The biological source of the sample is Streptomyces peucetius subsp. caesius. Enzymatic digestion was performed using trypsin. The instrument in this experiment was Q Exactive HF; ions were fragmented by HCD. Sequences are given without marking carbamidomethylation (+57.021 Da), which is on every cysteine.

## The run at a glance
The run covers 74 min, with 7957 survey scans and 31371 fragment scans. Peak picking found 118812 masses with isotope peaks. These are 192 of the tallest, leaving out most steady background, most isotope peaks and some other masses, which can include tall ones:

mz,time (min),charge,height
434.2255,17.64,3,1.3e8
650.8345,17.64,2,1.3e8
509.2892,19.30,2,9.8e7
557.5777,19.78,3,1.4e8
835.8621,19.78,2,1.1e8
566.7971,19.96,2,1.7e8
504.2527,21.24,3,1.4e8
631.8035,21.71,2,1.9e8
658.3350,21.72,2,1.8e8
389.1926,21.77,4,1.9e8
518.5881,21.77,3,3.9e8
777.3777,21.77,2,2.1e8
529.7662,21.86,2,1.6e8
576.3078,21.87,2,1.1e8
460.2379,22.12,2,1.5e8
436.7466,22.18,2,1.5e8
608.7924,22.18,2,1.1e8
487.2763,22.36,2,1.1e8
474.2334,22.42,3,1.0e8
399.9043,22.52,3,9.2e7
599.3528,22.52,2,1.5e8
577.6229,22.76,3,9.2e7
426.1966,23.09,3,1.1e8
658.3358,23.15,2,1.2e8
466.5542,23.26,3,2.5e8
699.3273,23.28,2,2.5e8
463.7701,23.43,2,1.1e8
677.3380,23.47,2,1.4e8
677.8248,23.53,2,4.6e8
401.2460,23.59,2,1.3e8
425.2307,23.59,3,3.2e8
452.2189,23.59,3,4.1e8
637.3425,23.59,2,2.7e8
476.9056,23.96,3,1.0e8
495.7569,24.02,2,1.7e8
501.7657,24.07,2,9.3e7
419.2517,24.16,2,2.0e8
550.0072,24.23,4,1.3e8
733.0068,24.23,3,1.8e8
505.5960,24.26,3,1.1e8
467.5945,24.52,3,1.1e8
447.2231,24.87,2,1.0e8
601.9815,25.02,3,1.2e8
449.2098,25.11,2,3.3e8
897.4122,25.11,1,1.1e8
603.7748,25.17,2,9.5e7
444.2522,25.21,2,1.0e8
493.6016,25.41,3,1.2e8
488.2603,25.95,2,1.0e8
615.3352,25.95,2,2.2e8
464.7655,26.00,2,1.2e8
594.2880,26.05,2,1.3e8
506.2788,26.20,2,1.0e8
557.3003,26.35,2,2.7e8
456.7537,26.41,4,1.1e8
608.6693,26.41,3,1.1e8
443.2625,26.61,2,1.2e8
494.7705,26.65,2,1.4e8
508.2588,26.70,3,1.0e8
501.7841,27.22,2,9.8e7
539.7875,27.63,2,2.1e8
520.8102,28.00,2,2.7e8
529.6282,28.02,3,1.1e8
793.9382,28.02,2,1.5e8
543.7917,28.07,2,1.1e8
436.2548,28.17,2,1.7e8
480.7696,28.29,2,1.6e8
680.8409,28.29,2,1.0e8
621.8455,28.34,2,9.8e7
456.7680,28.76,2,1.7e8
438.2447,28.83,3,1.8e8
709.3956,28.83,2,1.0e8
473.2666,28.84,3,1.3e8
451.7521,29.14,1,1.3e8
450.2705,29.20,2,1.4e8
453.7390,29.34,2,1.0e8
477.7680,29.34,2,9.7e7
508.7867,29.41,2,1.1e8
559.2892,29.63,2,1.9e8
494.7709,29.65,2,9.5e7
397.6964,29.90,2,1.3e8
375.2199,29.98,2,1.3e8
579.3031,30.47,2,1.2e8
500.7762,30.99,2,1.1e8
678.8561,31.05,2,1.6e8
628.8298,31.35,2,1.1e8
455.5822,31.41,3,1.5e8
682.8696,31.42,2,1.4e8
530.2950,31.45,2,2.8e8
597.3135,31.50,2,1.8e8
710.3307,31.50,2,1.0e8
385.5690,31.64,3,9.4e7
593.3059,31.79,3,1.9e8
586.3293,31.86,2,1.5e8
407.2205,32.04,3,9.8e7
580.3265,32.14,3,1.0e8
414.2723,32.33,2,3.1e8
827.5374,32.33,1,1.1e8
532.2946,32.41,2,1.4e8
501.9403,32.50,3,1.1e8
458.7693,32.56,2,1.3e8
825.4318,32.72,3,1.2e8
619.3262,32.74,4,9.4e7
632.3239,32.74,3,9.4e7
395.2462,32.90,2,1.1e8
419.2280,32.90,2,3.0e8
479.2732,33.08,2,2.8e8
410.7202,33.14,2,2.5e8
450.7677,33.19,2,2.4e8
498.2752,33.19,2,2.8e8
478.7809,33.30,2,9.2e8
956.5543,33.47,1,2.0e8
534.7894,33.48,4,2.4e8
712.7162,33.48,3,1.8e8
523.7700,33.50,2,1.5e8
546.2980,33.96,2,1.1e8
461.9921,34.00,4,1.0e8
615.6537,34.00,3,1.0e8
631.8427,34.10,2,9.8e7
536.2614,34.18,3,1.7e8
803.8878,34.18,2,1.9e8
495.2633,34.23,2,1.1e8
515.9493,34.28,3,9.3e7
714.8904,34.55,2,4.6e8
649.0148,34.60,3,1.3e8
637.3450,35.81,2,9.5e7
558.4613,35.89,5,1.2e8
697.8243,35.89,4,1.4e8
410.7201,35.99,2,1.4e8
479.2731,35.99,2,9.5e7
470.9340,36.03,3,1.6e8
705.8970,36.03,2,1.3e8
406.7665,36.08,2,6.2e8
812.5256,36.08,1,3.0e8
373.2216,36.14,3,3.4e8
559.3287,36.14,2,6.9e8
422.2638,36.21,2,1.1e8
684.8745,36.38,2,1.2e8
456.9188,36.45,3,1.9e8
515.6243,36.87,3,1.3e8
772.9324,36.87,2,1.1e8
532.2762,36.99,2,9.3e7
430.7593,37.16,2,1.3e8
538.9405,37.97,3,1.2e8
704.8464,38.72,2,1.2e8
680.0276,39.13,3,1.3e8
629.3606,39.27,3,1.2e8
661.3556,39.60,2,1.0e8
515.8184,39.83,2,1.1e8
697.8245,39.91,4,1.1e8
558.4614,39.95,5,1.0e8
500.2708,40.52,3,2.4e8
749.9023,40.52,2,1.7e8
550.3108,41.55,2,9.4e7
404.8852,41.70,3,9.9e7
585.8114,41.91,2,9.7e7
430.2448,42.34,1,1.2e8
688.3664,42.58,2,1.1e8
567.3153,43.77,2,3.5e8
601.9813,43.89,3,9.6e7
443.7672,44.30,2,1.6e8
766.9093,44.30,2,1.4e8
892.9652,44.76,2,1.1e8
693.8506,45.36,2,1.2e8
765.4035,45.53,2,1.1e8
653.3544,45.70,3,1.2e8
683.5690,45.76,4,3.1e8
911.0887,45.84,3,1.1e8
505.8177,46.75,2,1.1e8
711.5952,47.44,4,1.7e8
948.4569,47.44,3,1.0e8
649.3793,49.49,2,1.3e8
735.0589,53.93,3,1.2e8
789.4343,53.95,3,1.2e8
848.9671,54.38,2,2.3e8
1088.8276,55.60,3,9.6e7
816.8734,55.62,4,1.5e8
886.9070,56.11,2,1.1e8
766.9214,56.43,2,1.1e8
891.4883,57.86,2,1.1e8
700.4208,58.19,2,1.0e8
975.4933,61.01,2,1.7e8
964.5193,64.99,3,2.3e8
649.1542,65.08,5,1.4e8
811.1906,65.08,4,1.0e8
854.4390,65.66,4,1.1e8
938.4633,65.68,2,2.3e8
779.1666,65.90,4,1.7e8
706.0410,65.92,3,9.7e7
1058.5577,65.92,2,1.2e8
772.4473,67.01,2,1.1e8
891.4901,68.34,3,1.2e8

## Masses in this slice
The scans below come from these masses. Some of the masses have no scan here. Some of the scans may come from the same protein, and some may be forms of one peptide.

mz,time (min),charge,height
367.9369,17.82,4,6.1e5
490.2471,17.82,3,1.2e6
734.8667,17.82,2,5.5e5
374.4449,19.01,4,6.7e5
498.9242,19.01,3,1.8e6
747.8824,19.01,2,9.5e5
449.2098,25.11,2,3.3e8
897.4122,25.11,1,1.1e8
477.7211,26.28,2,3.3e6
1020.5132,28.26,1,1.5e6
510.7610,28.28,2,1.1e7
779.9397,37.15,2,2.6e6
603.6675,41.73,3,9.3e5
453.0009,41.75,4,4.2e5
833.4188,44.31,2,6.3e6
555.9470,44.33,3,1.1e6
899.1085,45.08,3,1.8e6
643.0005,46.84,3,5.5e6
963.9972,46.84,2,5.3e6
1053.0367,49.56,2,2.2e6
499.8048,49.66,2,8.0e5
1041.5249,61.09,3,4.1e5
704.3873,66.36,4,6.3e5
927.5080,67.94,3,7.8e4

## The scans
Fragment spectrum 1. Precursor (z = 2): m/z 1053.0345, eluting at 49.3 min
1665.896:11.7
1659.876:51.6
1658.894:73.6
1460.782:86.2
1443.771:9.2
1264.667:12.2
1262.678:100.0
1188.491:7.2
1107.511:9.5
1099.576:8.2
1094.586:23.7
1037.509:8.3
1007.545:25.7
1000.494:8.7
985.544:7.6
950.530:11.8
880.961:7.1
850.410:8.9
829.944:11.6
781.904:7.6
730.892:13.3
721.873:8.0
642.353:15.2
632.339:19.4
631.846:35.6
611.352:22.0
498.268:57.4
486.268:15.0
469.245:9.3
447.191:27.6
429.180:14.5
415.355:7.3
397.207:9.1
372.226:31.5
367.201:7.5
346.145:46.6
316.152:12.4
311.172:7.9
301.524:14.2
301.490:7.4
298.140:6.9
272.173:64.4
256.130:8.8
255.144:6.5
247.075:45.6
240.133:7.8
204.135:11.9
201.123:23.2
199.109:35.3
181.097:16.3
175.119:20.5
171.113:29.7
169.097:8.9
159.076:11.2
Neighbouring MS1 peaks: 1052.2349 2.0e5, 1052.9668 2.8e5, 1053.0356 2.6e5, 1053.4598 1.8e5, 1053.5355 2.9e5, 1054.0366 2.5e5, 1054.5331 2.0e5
Matches:
1) MDVTPTPTPASGPELLPEPR	99%
Fragment matches:
| m/z | ion |
|---|---|
| 159.076 | int. AS |
| 169.097 | int. PA |
| 171.113 | int. TP-CO |
| 175.119 | y1 |
| 181.097 | int. TP-H2O |
| 199.109 | int. TP |
| 201.123 | int. VT |
| 247.075 | b2 |
| 255.144 | y2-NH3 |
| 256.130 | int. PAS |
| 272.173 | y2 |
| 298.140 | int. DVT-H2O |
| 316.152 | int. DVT |
| 346.145 | b3 |
| 367.201 | int. PTPA |
| 397.207 | int. TPTP |
| 429.180 | b4-H2O |
| 447.191 | b4 |
| 498.268 | y4 |
| 611.352 | y5 |
| 631.846 | y12^2+ |
| 730.892 | y14^2+ |
| 829.944 | y16^2+ |
| 950.530 | y8 |
| 1007.545 | y9 |
| 1094.586 | y10 |
| 1262.678 | y12 |
| 1460.782 | y14 |
| 1658.894 | y16 |

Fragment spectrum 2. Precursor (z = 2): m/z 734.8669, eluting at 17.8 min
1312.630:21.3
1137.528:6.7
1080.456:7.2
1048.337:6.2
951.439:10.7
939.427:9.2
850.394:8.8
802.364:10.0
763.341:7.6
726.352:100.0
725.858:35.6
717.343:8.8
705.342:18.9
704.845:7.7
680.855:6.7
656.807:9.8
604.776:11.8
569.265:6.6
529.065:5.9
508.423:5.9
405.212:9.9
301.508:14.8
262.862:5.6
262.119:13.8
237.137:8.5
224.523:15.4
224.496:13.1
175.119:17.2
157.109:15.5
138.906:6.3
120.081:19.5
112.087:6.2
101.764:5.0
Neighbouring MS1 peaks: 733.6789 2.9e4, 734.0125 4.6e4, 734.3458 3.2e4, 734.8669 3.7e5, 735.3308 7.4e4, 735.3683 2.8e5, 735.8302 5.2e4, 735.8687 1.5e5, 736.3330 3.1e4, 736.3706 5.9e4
Matches:
1) RPYLHSVGHCSR	90%
Fragment matches:
| m/z | ion |
|---|---|
| 112.087 | immonium R-NH3 |
| 157.109 | y1-H2O |
| 175.119 | y1 |
| 237.137 | b2-NH3 |
| 656.807 | y11^2+ |
| 725.858 | parent-H2O^2+ |
| 726.352 | parent-NH3^2+ |
| 802.364 | y7 |
| 939.427 | y8 |
| 1312.630 | y11 |

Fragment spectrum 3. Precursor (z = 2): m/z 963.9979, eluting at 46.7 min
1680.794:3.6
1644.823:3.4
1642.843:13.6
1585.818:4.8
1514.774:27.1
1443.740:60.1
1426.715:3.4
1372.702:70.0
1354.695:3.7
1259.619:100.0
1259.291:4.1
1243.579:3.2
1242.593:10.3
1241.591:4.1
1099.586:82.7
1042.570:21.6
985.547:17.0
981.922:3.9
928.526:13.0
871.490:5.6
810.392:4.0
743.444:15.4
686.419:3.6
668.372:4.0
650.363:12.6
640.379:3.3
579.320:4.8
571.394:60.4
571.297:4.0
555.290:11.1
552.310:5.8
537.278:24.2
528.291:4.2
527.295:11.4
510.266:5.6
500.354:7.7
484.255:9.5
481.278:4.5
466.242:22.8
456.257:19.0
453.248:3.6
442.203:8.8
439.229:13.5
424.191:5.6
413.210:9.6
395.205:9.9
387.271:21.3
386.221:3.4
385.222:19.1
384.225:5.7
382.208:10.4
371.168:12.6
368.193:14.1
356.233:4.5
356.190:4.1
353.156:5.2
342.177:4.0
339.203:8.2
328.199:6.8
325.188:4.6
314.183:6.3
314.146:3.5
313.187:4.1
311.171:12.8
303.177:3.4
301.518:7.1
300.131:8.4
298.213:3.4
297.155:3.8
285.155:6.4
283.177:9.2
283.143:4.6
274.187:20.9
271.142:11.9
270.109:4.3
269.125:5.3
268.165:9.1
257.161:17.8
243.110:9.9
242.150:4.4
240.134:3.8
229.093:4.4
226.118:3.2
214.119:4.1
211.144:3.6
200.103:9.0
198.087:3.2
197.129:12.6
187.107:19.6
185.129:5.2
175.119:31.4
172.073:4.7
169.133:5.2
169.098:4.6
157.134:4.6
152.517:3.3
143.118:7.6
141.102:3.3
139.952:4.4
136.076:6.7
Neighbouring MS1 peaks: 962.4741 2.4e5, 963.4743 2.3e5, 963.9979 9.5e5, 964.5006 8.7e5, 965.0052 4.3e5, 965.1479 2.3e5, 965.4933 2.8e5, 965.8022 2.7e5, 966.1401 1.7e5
Matches:
1) GGGIGAAALCGGGGQGDALIVR	99%
Fragment matches:
| m/z | ion |
|---|---|
| 157.134 | int. AL-CO |
| 172.073 | b3 |
| 175.119 | y1 |
| 185.129 | int. AL |
| 200.103 | int. GAA |
| 214.119 | int. AAA |
| 229.093 | int. GGGG |
| 242.150 | int. IGA |
| 243.110 | int. GGQ |
| 257.161 | y2-NH3 |
| 271.142 | int. GAAA |
| 274.187 | y2 |
| 285.155 | b4 |
| 298.213 | int. ALI |
| 300.131 | int. GGGQ |
| 313.187 | int. IGAA |
| 314.183 | a5 |
| 342.177 | b5 |
| 385.222 | a6 |
| 387.271 | y3 |
| 395.205 | b6-H2O |
| 413.210 | b6 |
| 456.257 | a7 |
| 466.242 | b7-H2O |
| 484.255 | b7 |
| 500.354 | y4 |
| 527.295 | a8 |
| 537.278 | b8-H2O |
| 555.290 | b8 |
| 571.394 | y5 |
| 640.379 | a9 |
| 650.363 | b9-H2O |
| 668.372 | b9 |
| 686.419 | y6 |
| 743.444 | y7 |
| 810.392 | b10-H2O |
| 871.490 | y8 |
| 928.526 | y9 |
| 985.547 | y10 |
| 1042.570 | y11 |
| 1099.586 | y12 |
| 1241.591 | b16 |
| 1242.593 | y13-NH3 |
| 1259.619 | y13 |
| 1354.695 | y14-H2O |
| 1372.702 | y14 |
| 1426.715 | y15-NH3 |
| 1443.740 | y15 |
| 1514.774 | y16 |
| 1585.818 | y17 |
| 1642.843 | y18 |

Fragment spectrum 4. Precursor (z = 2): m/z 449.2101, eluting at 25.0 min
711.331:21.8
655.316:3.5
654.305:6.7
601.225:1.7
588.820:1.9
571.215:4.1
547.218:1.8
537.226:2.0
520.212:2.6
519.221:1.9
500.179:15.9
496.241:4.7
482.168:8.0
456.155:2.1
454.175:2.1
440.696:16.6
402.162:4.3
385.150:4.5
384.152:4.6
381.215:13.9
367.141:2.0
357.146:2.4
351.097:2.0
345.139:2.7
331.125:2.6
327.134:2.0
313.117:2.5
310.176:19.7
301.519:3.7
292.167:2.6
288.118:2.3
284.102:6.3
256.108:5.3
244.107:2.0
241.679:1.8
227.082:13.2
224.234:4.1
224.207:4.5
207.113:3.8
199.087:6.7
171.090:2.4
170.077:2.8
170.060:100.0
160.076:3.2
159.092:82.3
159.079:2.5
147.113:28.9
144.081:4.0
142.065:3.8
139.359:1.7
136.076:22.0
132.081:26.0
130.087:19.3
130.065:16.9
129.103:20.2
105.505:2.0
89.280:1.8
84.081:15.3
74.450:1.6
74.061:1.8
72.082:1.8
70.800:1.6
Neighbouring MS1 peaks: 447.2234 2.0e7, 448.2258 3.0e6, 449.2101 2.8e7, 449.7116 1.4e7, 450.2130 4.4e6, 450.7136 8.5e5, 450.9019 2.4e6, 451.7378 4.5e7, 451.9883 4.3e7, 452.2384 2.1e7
Matches:
1) WGGTDAYK	99%
Fragment matches:
| m/z | ion |
|---|---|
| 74.061 | immonium T |
| 84.081 | immonium K-NH3 |
| 129.103 | y1-H2O |
| 130.087 | y1-NH3 |
| 136.076 | immonium Y |
| 147.113 | y1 |
| 159.092 | immonium W |
| 244.107 | b2 |
| 288.118 | int. TDA |
| 292.167 | y2-H2O |
| 310.176 | y2 |
| 331.125 | int. GGTD |
| 345.139 | int. GTDA |
| 381.215 | y3 |
| 440.696 | parent-NH3^2+ |
| 496.241 | y4 |
| 654.305 | y6 |
| 711.331 | y7 |

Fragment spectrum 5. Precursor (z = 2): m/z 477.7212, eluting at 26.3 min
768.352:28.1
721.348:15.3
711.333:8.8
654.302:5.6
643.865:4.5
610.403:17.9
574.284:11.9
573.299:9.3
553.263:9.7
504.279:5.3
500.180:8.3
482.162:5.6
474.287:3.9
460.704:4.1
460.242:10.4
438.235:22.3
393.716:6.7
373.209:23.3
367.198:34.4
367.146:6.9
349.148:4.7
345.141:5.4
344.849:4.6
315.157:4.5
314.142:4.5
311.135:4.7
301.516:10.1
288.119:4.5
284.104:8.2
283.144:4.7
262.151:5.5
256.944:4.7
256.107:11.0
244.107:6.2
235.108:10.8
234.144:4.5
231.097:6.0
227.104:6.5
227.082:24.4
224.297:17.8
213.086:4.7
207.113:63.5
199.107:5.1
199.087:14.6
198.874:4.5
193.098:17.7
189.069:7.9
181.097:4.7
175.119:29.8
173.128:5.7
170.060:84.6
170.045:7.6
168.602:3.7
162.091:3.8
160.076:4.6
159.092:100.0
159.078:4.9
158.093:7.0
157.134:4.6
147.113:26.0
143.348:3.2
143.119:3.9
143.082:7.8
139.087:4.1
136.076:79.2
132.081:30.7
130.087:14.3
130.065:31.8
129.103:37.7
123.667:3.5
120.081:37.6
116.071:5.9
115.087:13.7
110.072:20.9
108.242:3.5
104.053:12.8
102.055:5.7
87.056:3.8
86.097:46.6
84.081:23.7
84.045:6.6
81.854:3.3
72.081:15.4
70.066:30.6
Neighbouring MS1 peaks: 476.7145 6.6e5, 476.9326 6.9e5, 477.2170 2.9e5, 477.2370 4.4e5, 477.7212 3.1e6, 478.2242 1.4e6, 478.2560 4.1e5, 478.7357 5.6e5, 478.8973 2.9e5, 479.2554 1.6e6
Matches: unassigned

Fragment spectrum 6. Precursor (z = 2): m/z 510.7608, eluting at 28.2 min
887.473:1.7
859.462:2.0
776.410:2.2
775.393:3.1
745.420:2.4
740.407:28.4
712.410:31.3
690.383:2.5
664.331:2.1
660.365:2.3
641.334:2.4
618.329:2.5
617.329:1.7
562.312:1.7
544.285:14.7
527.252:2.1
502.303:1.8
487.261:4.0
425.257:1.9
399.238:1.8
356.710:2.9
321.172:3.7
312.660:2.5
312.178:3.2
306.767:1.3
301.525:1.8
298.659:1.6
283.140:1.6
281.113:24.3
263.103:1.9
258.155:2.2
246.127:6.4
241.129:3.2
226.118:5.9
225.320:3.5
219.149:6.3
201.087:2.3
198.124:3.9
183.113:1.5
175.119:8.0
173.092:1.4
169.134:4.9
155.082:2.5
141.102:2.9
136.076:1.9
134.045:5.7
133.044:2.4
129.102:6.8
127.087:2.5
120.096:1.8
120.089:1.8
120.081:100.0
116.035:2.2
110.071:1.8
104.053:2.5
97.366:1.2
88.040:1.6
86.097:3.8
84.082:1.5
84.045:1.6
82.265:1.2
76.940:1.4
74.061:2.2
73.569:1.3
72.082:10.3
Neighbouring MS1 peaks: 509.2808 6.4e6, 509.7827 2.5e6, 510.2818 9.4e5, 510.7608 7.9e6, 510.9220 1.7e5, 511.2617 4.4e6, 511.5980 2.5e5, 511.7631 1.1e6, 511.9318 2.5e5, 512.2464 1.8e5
Matches:
1) TRTQGPVFD	99%
Fragment matches:
| m/z | ion |
|---|---|
| 72.082 | immonium V |
| 74.061 | a1 |
| 84.045 | immonium Q-NH3 |
| 88.040 | immonium D |
| 116.035 | y1-H2O |
| 120.081 | immonium F |
| 127.087 | int. GP-CO |
| 134.045 | y1 |
| 155.082 | int. GP |
| 241.129 | b2-NH3 |
| 258.155 | b2 |
| 263.103 | y2-H2O |
| 281.113 | y2 |
| 283.140 | int. QGP |
| 312.660 | b6-NH3^2+ |
| 321.172 | b6^2+ |
| 487.261 | b4 |
| 527.252 | b5-NH3 |
| 544.285 | b5 |
| 641.334 | b6 |
| 712.410 | a7 |
| 740.407 | b7 |
| 887.473 | b8 |

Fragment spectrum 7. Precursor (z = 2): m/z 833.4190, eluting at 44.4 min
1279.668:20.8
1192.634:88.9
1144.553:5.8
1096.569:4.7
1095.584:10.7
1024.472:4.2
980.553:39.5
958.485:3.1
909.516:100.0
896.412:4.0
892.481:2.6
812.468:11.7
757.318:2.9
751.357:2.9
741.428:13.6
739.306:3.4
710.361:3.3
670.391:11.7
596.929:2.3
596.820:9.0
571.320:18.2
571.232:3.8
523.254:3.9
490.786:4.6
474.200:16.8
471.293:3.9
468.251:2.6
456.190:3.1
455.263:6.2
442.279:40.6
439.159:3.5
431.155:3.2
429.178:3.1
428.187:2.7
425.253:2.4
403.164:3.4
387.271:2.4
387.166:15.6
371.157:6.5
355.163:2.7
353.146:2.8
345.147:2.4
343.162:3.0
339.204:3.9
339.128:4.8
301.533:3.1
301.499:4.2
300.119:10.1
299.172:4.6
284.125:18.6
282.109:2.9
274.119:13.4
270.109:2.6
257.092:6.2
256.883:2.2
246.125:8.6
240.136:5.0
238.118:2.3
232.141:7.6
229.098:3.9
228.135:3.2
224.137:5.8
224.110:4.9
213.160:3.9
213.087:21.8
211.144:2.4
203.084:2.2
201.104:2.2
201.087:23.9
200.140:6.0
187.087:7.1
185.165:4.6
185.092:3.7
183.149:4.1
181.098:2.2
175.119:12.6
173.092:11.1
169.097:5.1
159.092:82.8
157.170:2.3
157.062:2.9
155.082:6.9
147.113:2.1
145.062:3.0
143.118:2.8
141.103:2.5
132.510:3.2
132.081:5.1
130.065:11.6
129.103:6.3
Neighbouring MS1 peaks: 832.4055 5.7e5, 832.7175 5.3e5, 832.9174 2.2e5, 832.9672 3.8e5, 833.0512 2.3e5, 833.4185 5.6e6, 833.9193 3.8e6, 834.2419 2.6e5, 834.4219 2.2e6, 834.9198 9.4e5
Matches:
1) AEWSPDAPAAVEPIGR	99%
Fragment matches:
| m/z | ion |
|---|---|
| 141.103 | int. AP-CO |
| 159.092 | immonium W |
| 169.097 | int. AP |
| 173.092 | a2 |
| 175.119 | y1 |
| 183.149 | int. PI-CO |
| 185.092 | int. SP |
| 201.087 | b2 |
| 211.144 | int. PI |
| 213.087 | int. PD |
| 232.141 | y2 |
| 240.136 | int. APA |
| 246.125 | int. WS-CO |
| 274.119 | int. WS |
| 282.109 | int. SPD-H2O |
| 284.125 | int. PDA |
| 300.119 | int. SPD |
| 339.204 | int. PAAV |
| 355.163 | int. DAPA |
| 371.157 | int. SPDA |
| 387.166 | b3 |
| 403.164 | int. EWS |
| 425.253 | y4-NH3 |
| 442.279 | y4 |
| 455.263 | y9^2+ |
| 456.190 | b4-H2O |
| 474.200 | b4 |
| 490.786 | y10^2+ |
| 523.254 | int. PDAPAA |
| 571.320 | y5 |
| 596.820 | y12^2+ |
| 670.391 | y6 |
| 739.306 | b7-H2O |
| 741.428 | y7 |
| 757.318 | b7 |
| 812.468 | y8 |
| 909.516 | y9 |
| 980.553 | y10 |
| 1095.584 | y11 |
| 1192.634 | y12 |
| 1279.668 | y13 |

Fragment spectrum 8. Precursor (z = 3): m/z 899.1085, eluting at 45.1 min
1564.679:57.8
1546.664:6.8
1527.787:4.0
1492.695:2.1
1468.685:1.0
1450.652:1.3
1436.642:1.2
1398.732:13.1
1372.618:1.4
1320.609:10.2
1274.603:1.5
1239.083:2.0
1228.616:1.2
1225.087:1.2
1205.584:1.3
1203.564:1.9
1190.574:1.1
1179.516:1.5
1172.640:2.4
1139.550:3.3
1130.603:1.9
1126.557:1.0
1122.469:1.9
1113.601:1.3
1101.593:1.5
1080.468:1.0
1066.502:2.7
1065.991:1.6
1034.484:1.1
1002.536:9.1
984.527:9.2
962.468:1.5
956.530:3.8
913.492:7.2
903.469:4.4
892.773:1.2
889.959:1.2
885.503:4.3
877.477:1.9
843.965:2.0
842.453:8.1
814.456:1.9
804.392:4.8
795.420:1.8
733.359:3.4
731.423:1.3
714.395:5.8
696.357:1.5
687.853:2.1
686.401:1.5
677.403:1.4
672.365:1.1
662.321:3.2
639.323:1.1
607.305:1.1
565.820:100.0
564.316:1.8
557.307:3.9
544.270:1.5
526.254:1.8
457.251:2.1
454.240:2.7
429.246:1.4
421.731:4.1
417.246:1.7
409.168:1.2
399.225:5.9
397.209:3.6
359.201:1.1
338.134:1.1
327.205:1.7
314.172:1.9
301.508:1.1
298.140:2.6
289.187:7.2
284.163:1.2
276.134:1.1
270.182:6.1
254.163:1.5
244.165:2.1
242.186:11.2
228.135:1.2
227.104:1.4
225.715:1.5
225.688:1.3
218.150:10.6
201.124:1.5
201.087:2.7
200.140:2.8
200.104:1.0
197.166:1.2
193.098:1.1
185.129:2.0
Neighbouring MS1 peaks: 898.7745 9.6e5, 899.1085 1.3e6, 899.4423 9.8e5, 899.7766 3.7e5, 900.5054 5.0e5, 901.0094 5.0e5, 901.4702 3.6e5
Matches:
1) EALEAYREATADEDPRAELFQAAK isolated at M+1	99%
Fragment matches:
| m/z | ion |
|---|---|
| 185.129 | int. AL |
| 200.104 | int. QA |
| 200.140 | y2-H2O |
| 201.087 | b2 |
| 201.124 | y2-NH3 |
| 218.150 | y2 |
| 254.163 | int. PR |
| 276.134 | int. FQ |
| 289.187 | y3 |
| 314.172 | b3 |
| 417.246 | y4 |
| 454.240 | int. PRAE |
| 557.307 | y10-NH3^2+ |
| 564.316 | y5 |
| 565.820 | y10^2+ |
| 677.403 | y6 |
| 687.853 | y12^2+ |
| 714.395 | int. PRAELF |
| 877.477 | y8 |
| 892.773 | parent-H2O^3+ |
| 962.468 | b8 |
| 1065.991 | b19^2+ |
| 1066.502 | b19^2+ iso1 |
| 1113.601 | y10-NH3 |
| 1126.557 | y20^2+ |
| 1139.550 | b20^2+ |
| 1203.564 | b21^2+ |
| 1205.584 | b11 |
| 1239.083 | b22^2+ |
| 1274.603 | b23^2+ |
| 1320.609 | b12 |
| 1546.664 | b14-H2O |
| 1564.679 | b14 |

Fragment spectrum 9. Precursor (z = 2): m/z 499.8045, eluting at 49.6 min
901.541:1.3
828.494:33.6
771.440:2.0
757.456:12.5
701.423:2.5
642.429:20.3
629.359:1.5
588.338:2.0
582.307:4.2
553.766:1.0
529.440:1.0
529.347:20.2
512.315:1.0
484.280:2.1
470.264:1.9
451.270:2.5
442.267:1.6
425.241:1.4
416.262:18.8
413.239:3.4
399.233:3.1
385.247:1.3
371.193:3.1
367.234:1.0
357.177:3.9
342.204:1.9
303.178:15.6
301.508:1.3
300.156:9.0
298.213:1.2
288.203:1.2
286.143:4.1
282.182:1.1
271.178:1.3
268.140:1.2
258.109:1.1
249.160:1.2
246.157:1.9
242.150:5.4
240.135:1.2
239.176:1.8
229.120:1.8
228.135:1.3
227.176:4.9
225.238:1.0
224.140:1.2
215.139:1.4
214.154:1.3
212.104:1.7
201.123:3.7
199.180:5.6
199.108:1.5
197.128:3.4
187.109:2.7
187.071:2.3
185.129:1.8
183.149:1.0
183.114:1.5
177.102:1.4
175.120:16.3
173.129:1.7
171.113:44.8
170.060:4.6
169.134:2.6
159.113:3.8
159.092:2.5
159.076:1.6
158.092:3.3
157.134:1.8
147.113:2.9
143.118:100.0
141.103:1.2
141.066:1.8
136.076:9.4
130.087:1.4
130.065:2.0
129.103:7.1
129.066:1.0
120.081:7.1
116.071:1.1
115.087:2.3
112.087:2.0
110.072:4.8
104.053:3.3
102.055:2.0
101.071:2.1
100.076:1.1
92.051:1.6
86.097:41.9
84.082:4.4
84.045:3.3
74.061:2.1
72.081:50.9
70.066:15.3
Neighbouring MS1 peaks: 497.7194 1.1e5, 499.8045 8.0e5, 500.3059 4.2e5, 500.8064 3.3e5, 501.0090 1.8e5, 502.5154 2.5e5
Matches:
1) AVADLLLGAR	99%
Fragment matches:
| m/z | ion |
|---|---|
| 72.081 | immonium V |
| 86.097 | immonium L/I |
| 101.071 | int. GA-CO |
| 112.087 | immonium R-NH3 |
| 129.066 | int. GA |
| 143.118 | a2 |
| 158.092 | y1-NH3 |
| 159.076 | int. AD-CO |
| 171.113 | b2 |
| 175.120 | y1 |
| 187.071 | int. AD |
| 199.180 | int. LL-CO |
| 201.123 | int. DL-CO |
| 214.154 | a3 |
| 224.140 | b3-H2O |
| 227.176 | int. LL |
| 229.120 | int. DL |
| 242.150 | b3 |
| 246.157 | y2 |
| 300.156 | int. ADL |
| 303.178 | y3 |
| 342.204 | int. DLL |
| 357.177 | b4 |
| 399.233 | y4-NH3 |
| 413.239 | int. ADLL |
| 416.262 | y4 |
| 442.267 | a5 |
| 470.264 | b5 |
| 512.315 | y5-NH3 |
| 529.347 | y5 |
| 642.429 | y6 |
| 757.456 | y7 |
| 828.494 | y8 |

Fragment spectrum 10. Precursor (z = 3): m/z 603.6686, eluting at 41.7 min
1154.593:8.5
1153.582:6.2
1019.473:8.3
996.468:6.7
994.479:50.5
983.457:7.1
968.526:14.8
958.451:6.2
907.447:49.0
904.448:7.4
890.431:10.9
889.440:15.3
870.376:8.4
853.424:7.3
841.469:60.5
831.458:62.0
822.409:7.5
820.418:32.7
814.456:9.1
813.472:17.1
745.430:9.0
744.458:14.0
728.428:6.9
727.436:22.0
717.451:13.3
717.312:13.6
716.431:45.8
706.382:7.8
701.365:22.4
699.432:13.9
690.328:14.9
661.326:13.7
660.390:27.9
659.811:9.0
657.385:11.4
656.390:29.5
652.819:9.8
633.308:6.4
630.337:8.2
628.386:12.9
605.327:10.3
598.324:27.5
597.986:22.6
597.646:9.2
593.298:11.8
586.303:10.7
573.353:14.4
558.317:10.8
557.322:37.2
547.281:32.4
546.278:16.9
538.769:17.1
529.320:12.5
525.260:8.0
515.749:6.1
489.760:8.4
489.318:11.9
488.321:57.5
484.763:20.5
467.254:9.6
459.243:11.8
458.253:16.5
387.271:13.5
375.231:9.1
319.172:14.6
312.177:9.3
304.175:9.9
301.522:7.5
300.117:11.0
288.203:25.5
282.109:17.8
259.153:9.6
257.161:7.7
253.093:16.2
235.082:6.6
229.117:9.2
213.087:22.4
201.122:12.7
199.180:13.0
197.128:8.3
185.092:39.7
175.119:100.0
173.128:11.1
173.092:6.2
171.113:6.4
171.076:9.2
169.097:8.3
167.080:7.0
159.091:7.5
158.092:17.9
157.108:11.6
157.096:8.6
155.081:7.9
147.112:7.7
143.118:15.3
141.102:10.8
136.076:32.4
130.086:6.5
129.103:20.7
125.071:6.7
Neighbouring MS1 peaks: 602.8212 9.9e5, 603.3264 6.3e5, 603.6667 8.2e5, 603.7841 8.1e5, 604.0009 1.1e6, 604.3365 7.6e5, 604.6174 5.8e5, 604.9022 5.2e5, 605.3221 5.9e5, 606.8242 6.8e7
Matches:
1) RFPGVVANHDIDITVR	99%
Fragment matches:
| m/z | ion |
|---|---|
| 157.108 | y1-H2O |
| 158.092 | y1-NH3 |
| 175.119 | y1 |
| 257.161 | y2-NH3 |
| 304.175 | b2 |
| 375.231 | y3 |
| 458.253 | b4 |
| 484.763 | y8^2+ |
| 488.321 | y4 |
| 489.760 | b9^2+ |
| 538.769 | b10-NH3^2+ |
| 547.281 | b10^2+ |
| 557.322 | b5 |
| 597.986 | parent-NH3^3+ |
| 598.324 | parent-NH3^3+ iso1 |
| 652.819 | b12-NH3^2+ |
| 656.390 | b6 |
| 661.326 | b12^2+ |
| 699.432 | a7 |
| 716.431 | y6 |
| 727.436 | b7 |
| 813.472 | a8 |
| 831.458 | y7 |
| 841.469 | b8 |
| 968.526 | y8 |
| 1153.582 | y10 |
| 1154.593 | y10 iso1 |

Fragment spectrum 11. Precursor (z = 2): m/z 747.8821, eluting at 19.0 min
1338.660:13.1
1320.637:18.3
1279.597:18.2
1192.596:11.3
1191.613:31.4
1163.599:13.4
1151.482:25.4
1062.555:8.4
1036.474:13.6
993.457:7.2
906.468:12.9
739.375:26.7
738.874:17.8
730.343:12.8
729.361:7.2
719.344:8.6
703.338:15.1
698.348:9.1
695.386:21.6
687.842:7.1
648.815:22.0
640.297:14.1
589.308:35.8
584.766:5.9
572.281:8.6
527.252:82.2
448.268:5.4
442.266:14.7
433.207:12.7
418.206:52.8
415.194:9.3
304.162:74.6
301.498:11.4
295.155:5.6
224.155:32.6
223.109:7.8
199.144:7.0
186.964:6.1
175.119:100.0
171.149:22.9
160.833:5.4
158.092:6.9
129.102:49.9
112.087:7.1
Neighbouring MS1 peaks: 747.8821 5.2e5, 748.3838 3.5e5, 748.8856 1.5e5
Matches:
1) VVKDSYVDREER	99%
Fragment matches:
| m/z | ion |
|---|---|
| 112.087 | immonium R-NH3 |
| 158.092 | y1-NH3 |
| 171.149 | a2 |
| 175.119 | y1 |
| 199.144 | b2 |
| 304.162 | y2 |
| 415.194 | y3-H2O |
| 433.207 | y3 |
| 442.266 | b4 |
| 527.252 | y8^2+ |
| 572.281 | y4-NH3 |
| 584.766 | y9^2+ |
| 589.308 | y4 |
| 640.297 | y10-NH3^2+ |
| 648.815 | y10^2+ |
| 698.348 | y11^2+ |
| 738.874 | parent-H2O^2+ |
| 739.375 | parent-NH3^2+ |
| 906.468 | b8 |
| 1036.474 | y8-NH3 |
| 1062.555 | b9 |
| 1191.613 | b10 |
| 1279.597 | y10-NH3 |
| 1320.637 | b11 |

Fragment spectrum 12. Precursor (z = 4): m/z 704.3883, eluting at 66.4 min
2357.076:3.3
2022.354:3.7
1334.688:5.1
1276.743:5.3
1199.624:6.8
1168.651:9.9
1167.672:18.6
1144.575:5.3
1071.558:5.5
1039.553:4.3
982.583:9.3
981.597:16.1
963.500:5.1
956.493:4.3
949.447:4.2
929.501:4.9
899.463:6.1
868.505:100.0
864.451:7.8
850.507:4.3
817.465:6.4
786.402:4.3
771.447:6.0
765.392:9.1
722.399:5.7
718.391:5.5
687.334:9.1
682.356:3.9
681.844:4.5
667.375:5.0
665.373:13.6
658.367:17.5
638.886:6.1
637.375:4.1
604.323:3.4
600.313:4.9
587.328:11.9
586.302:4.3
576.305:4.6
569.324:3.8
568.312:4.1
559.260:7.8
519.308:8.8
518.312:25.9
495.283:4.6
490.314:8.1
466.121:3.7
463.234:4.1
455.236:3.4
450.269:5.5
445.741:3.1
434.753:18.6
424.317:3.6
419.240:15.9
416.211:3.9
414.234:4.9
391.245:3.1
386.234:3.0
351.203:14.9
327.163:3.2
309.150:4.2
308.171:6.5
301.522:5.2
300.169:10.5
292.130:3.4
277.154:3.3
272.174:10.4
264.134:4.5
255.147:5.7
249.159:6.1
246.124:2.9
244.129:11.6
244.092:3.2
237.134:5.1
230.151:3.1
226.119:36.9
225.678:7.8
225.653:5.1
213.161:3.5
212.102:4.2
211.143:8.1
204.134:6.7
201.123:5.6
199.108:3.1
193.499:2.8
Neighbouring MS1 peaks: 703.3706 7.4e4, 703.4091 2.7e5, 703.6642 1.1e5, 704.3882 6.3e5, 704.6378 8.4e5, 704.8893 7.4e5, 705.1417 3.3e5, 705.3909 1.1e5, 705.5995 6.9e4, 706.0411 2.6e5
Matches: no reliable match

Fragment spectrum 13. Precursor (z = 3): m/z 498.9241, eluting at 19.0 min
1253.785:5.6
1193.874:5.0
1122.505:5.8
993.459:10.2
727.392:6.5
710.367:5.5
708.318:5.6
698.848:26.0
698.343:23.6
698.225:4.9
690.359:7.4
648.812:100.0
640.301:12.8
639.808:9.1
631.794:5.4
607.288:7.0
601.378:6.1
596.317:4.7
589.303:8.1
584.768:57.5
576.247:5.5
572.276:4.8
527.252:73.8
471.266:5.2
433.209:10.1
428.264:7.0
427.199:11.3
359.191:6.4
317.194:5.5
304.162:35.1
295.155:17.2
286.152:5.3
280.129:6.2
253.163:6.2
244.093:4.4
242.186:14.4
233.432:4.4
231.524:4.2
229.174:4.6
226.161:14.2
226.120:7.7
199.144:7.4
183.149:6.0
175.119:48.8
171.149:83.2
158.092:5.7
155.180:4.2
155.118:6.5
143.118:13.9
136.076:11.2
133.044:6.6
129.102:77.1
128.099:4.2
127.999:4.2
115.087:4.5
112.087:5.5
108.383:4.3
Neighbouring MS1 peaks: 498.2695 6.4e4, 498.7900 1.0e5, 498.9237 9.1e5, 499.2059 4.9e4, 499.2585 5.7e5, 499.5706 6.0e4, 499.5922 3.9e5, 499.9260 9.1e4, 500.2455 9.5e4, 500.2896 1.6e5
Same neutral mass as scan 11, at another charge and at about the same time. The peaks in common include that scan's y1, y2, y3, y4, y8^2+, y9^2+, y10^2+ and y11^2+.
Matches:
1) VVKDSYVDREER	99%
Fragment matches:
| m/z | ion |
|---|---|
| 112.087 | immonium R-NH3 |
| 136.076 | immonium Y |
| 155.118 | b3-H2O^2+ |
| 158.092 | y1-NH3 |
| 171.149 | a2 |
| 175.119 | y1 |
| 199.144 | b2 |
| 286.152 | y2-H2O |
| 295.155 | y4^2+ |
| 304.162 | y2 |
| 433.209 | y3 |
| 527.252 | y8^2+ |
| 572.276 | y4-NH3 |
| 576.247 | y9-NH3^2+ |
| 584.768 | y9^2+ |
| 589.303 | y4 |
| 639.808 | y10-H2O^2+ |
| 640.301 | y10-NH3^2+ |
| 648.812 | y10^2+ |
| 698.343 | y11^2+ |
| 698.848 | y11^2+ iso1 |

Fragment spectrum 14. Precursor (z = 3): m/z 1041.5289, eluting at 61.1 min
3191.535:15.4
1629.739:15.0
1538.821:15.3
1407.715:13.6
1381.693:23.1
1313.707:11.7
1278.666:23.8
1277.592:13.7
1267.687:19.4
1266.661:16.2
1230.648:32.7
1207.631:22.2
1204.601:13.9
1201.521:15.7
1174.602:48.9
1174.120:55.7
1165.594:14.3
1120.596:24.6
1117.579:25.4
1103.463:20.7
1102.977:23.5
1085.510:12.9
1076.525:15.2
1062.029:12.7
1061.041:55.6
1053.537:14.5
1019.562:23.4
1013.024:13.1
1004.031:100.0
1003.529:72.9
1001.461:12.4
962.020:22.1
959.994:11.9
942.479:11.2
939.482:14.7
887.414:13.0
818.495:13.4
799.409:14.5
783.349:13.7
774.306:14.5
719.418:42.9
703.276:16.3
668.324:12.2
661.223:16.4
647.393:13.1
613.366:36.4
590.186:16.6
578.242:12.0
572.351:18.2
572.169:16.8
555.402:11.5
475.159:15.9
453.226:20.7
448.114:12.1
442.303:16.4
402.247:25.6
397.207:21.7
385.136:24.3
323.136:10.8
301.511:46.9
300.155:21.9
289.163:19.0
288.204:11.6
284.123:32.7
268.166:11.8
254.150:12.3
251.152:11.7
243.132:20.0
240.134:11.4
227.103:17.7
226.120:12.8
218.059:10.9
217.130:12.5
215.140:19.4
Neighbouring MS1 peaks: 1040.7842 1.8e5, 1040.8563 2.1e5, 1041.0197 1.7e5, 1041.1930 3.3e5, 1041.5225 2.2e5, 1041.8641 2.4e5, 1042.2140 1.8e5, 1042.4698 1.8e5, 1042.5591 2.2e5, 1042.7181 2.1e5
Matches:
1) AAGCDDAILLN(+0.98)SRGQVAEASTSNVFAVIGGR isolated at M+2	90%
Fragment matches:
| m/z | ion |
|---|---|
| 289.163 | y3 |
| 300.155 | int. DAI |
| 402.247 | y4 |
| 448.114 | int. GCDD |
| 475.159 | b5 |
| 572.169 | b6-H2O |
| 572.351 | y6 |
| 590.186 | b6 |
| 661.223 | b7 |
| 719.418 | y7 |
| 774.306 | b8 |
| 818.495 | y8 |
| 959.994 | y19^2+ |
| 1003.529 | y20^2+ |
| 1004.031 | y20^2+ iso1 |
| 1019.562 | y10 |
| 1061.041 | y21^2+ |
| 1117.579 | y22^2+ |
| 1120.596 | y11 |
| 1165.594 | y23-NH3^2+ |
| 1174.120 | y23^2+ |
| 1207.631 | y12 |
| 1230.648 | y24^2+ |
| 1278.666 | y13 |
| 1407.715 | y14 |

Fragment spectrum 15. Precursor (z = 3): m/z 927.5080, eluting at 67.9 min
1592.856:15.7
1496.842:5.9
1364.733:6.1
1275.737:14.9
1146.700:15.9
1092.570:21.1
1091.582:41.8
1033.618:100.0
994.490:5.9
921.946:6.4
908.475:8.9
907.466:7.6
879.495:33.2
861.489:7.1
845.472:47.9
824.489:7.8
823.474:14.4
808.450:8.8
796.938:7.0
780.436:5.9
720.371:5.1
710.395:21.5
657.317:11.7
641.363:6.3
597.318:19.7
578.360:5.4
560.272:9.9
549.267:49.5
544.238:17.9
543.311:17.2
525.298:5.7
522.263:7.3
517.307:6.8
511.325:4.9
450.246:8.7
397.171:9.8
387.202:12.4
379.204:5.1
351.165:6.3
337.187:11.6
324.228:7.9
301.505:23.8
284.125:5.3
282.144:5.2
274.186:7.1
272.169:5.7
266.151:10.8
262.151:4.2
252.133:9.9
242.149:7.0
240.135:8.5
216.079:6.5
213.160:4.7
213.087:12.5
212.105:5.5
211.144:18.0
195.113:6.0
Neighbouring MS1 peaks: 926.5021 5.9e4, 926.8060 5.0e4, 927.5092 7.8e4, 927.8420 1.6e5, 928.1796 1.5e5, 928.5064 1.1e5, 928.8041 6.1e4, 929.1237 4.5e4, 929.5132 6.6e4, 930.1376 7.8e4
Matches:
1) KALTEPPAAPDPPGYELPLLLFAGFR	99%
Fragment matches:
| m/z | ion |
|---|---|
| 195.113 | int. PP |
| 211.144 | int. LP |
| 213.087 | int. PD |
| 240.135 | int. PAA |
| 252.133 | int. PPG |
| 266.151 | int. PPA |
| 284.125 | int. APD |
| 324.228 | int. LPL |
| 337.187 | int. PPAA |
| 379.204 | y3 |
| 450.246 | y4 |
| 517.307 | y9^2+ |
| 525.298 | b5-H2O |
| 543.311 | b5 |
| 544.238 | int. PPGYE |
| 549.267 | int. PPAAPD |
| 560.272 | int. PGYEL |
| 597.318 | y5 |
| 657.317 | int. PPGYEL |
| 710.395 | y6 |
| 796.938 | y14^2+ |
| 808.450 | b8 |
| 823.474 | y7 |
| 845.472 | y15^2+ |
| 861.489 | b9-H2O |
| 879.495 | b9 |
| 1033.618 | y9 |
| 1091.582 | b11 |
| 1146.700 | y10 |
| 1275.737 | y11 |
| 1592.856 | y14 |

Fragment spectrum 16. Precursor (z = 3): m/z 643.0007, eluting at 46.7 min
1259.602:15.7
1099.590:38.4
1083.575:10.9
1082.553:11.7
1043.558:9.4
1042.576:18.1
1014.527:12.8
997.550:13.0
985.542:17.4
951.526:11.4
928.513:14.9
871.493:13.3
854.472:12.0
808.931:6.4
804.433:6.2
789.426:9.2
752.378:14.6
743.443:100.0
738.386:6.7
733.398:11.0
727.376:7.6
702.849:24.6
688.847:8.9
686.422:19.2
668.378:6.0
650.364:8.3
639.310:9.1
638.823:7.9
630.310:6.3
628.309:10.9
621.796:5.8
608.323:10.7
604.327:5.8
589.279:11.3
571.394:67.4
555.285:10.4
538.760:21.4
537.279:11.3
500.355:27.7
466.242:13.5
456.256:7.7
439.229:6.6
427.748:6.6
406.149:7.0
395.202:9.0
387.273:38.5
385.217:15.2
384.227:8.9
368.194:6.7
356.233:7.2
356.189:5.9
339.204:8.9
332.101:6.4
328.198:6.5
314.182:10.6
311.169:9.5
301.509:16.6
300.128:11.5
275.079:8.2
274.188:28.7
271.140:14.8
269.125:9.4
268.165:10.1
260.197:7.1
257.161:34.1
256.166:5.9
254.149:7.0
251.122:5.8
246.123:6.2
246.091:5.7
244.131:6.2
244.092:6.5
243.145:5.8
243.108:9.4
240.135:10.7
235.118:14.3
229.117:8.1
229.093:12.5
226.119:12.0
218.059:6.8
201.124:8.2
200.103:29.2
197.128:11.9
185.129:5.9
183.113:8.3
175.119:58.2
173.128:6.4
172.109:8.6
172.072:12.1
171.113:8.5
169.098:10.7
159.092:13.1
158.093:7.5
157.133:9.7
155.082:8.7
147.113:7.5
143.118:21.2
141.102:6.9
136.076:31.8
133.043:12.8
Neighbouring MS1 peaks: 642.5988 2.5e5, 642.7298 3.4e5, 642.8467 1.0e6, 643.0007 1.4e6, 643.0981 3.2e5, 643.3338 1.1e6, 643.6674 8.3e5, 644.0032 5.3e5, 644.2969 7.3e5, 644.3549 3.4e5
Same neutral mass as scan 3, in a different charge state and at about the same time. Shared peaks include scan 3's y6, y7, y8, y9, y10, y11, y12 and y13.
Matches:
1) GGGIGAAALCGGGGQGDALIVR	99%
Fragment matches:
| m/z | ion |
|---|---|
| 133.043 | immonium C(cam) |
| 143.118 | int. GI-CO |
| 157.133 | int. AL-CO |
| 158.093 | y1-NH3 |
| 171.113 | int. GI |
| 172.072 | b3 |
| 175.119 | y1 |
| 185.129 | int. AL |
| 200.103 | int. GAA |
| 218.059 | int. CG |
| 229.093 | int. GGGG |
| 243.108 | int. GGQ |
| 244.092 | int. GDA |
| 256.166 | int. AAL |
| 257.161 | y2-NH3 |
| 271.140 | int. GAAA |
| 274.188 | y2 |
| 275.079 | int. CGG |
| 300.128 | int. GGGQ |
| 332.101 | int. CGGG |
| 387.273 | y3 |
| 395.202 | b6-H2O |
| 427.748 | y8-NH3^2+ |
| 456.256 | y9-NH3^2+ |
| 466.242 | b7-H2O |
| 500.355 | y4 |
| 537.279 | b8-H2O |
| 555.285 | b8 |
| 571.394 | y5 |
| 621.796 | y13-NH3^2+ |
| 630.310 | y13^2+ |
| 650.364 | b9-H2O |
| 668.378 | b9 |
| 686.422 | y6 |
| 743.443 | y7 |
| 854.472 | y8-NH3 |
| 871.493 | y8 |
| 928.513 | y9 |
| 985.542 | y10 |
| 1042.576 | y11 |
| 1082.553 | y12-NH3 |
| 1099.590 | y12 |
| 1259.602 | y13 |

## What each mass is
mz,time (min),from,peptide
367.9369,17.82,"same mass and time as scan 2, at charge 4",RPYLHSVGHCSR
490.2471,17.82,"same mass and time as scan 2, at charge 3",RPYLHSVGHCSR
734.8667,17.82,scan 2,RPYLHSVGHCSR
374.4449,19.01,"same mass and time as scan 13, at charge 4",VVKDSYVDREER
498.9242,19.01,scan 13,VVKDSYVDREER
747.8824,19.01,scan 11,VVKDSYVDREER
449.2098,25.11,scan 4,WGGTDAYK
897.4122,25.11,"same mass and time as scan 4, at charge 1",WGGTDAYK
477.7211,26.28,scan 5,no label
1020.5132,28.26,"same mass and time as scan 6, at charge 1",TRTQGPVFD
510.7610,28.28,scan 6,TRTQGPVFD
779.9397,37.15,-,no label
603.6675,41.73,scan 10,RFPGVVANHDIDITVR
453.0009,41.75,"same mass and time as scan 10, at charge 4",RFPGVVANHDIDITVR
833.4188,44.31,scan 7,AEWSPDAPAAVEPIGR
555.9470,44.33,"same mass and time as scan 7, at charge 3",AEWSPDAPAAVEPIGR
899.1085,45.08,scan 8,EALEAYREATADEDPRAELFQAAK isolated at M+1
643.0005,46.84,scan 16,GGGIGAAALCGGGGQGDALIVR
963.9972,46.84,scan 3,GGGIGAAALCGGGGQGDALIVR
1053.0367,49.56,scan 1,MDVTPTPTPASGPELLPEPR
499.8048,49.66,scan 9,AVADLLLGAR
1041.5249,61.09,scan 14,AAGCDDAILLN(+0.98)SRGQVAEASTSNVFAVIGGR isolated at M+2
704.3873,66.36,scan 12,no label
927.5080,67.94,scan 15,KALTEPPAAPDPPGYELPLLLFAGFR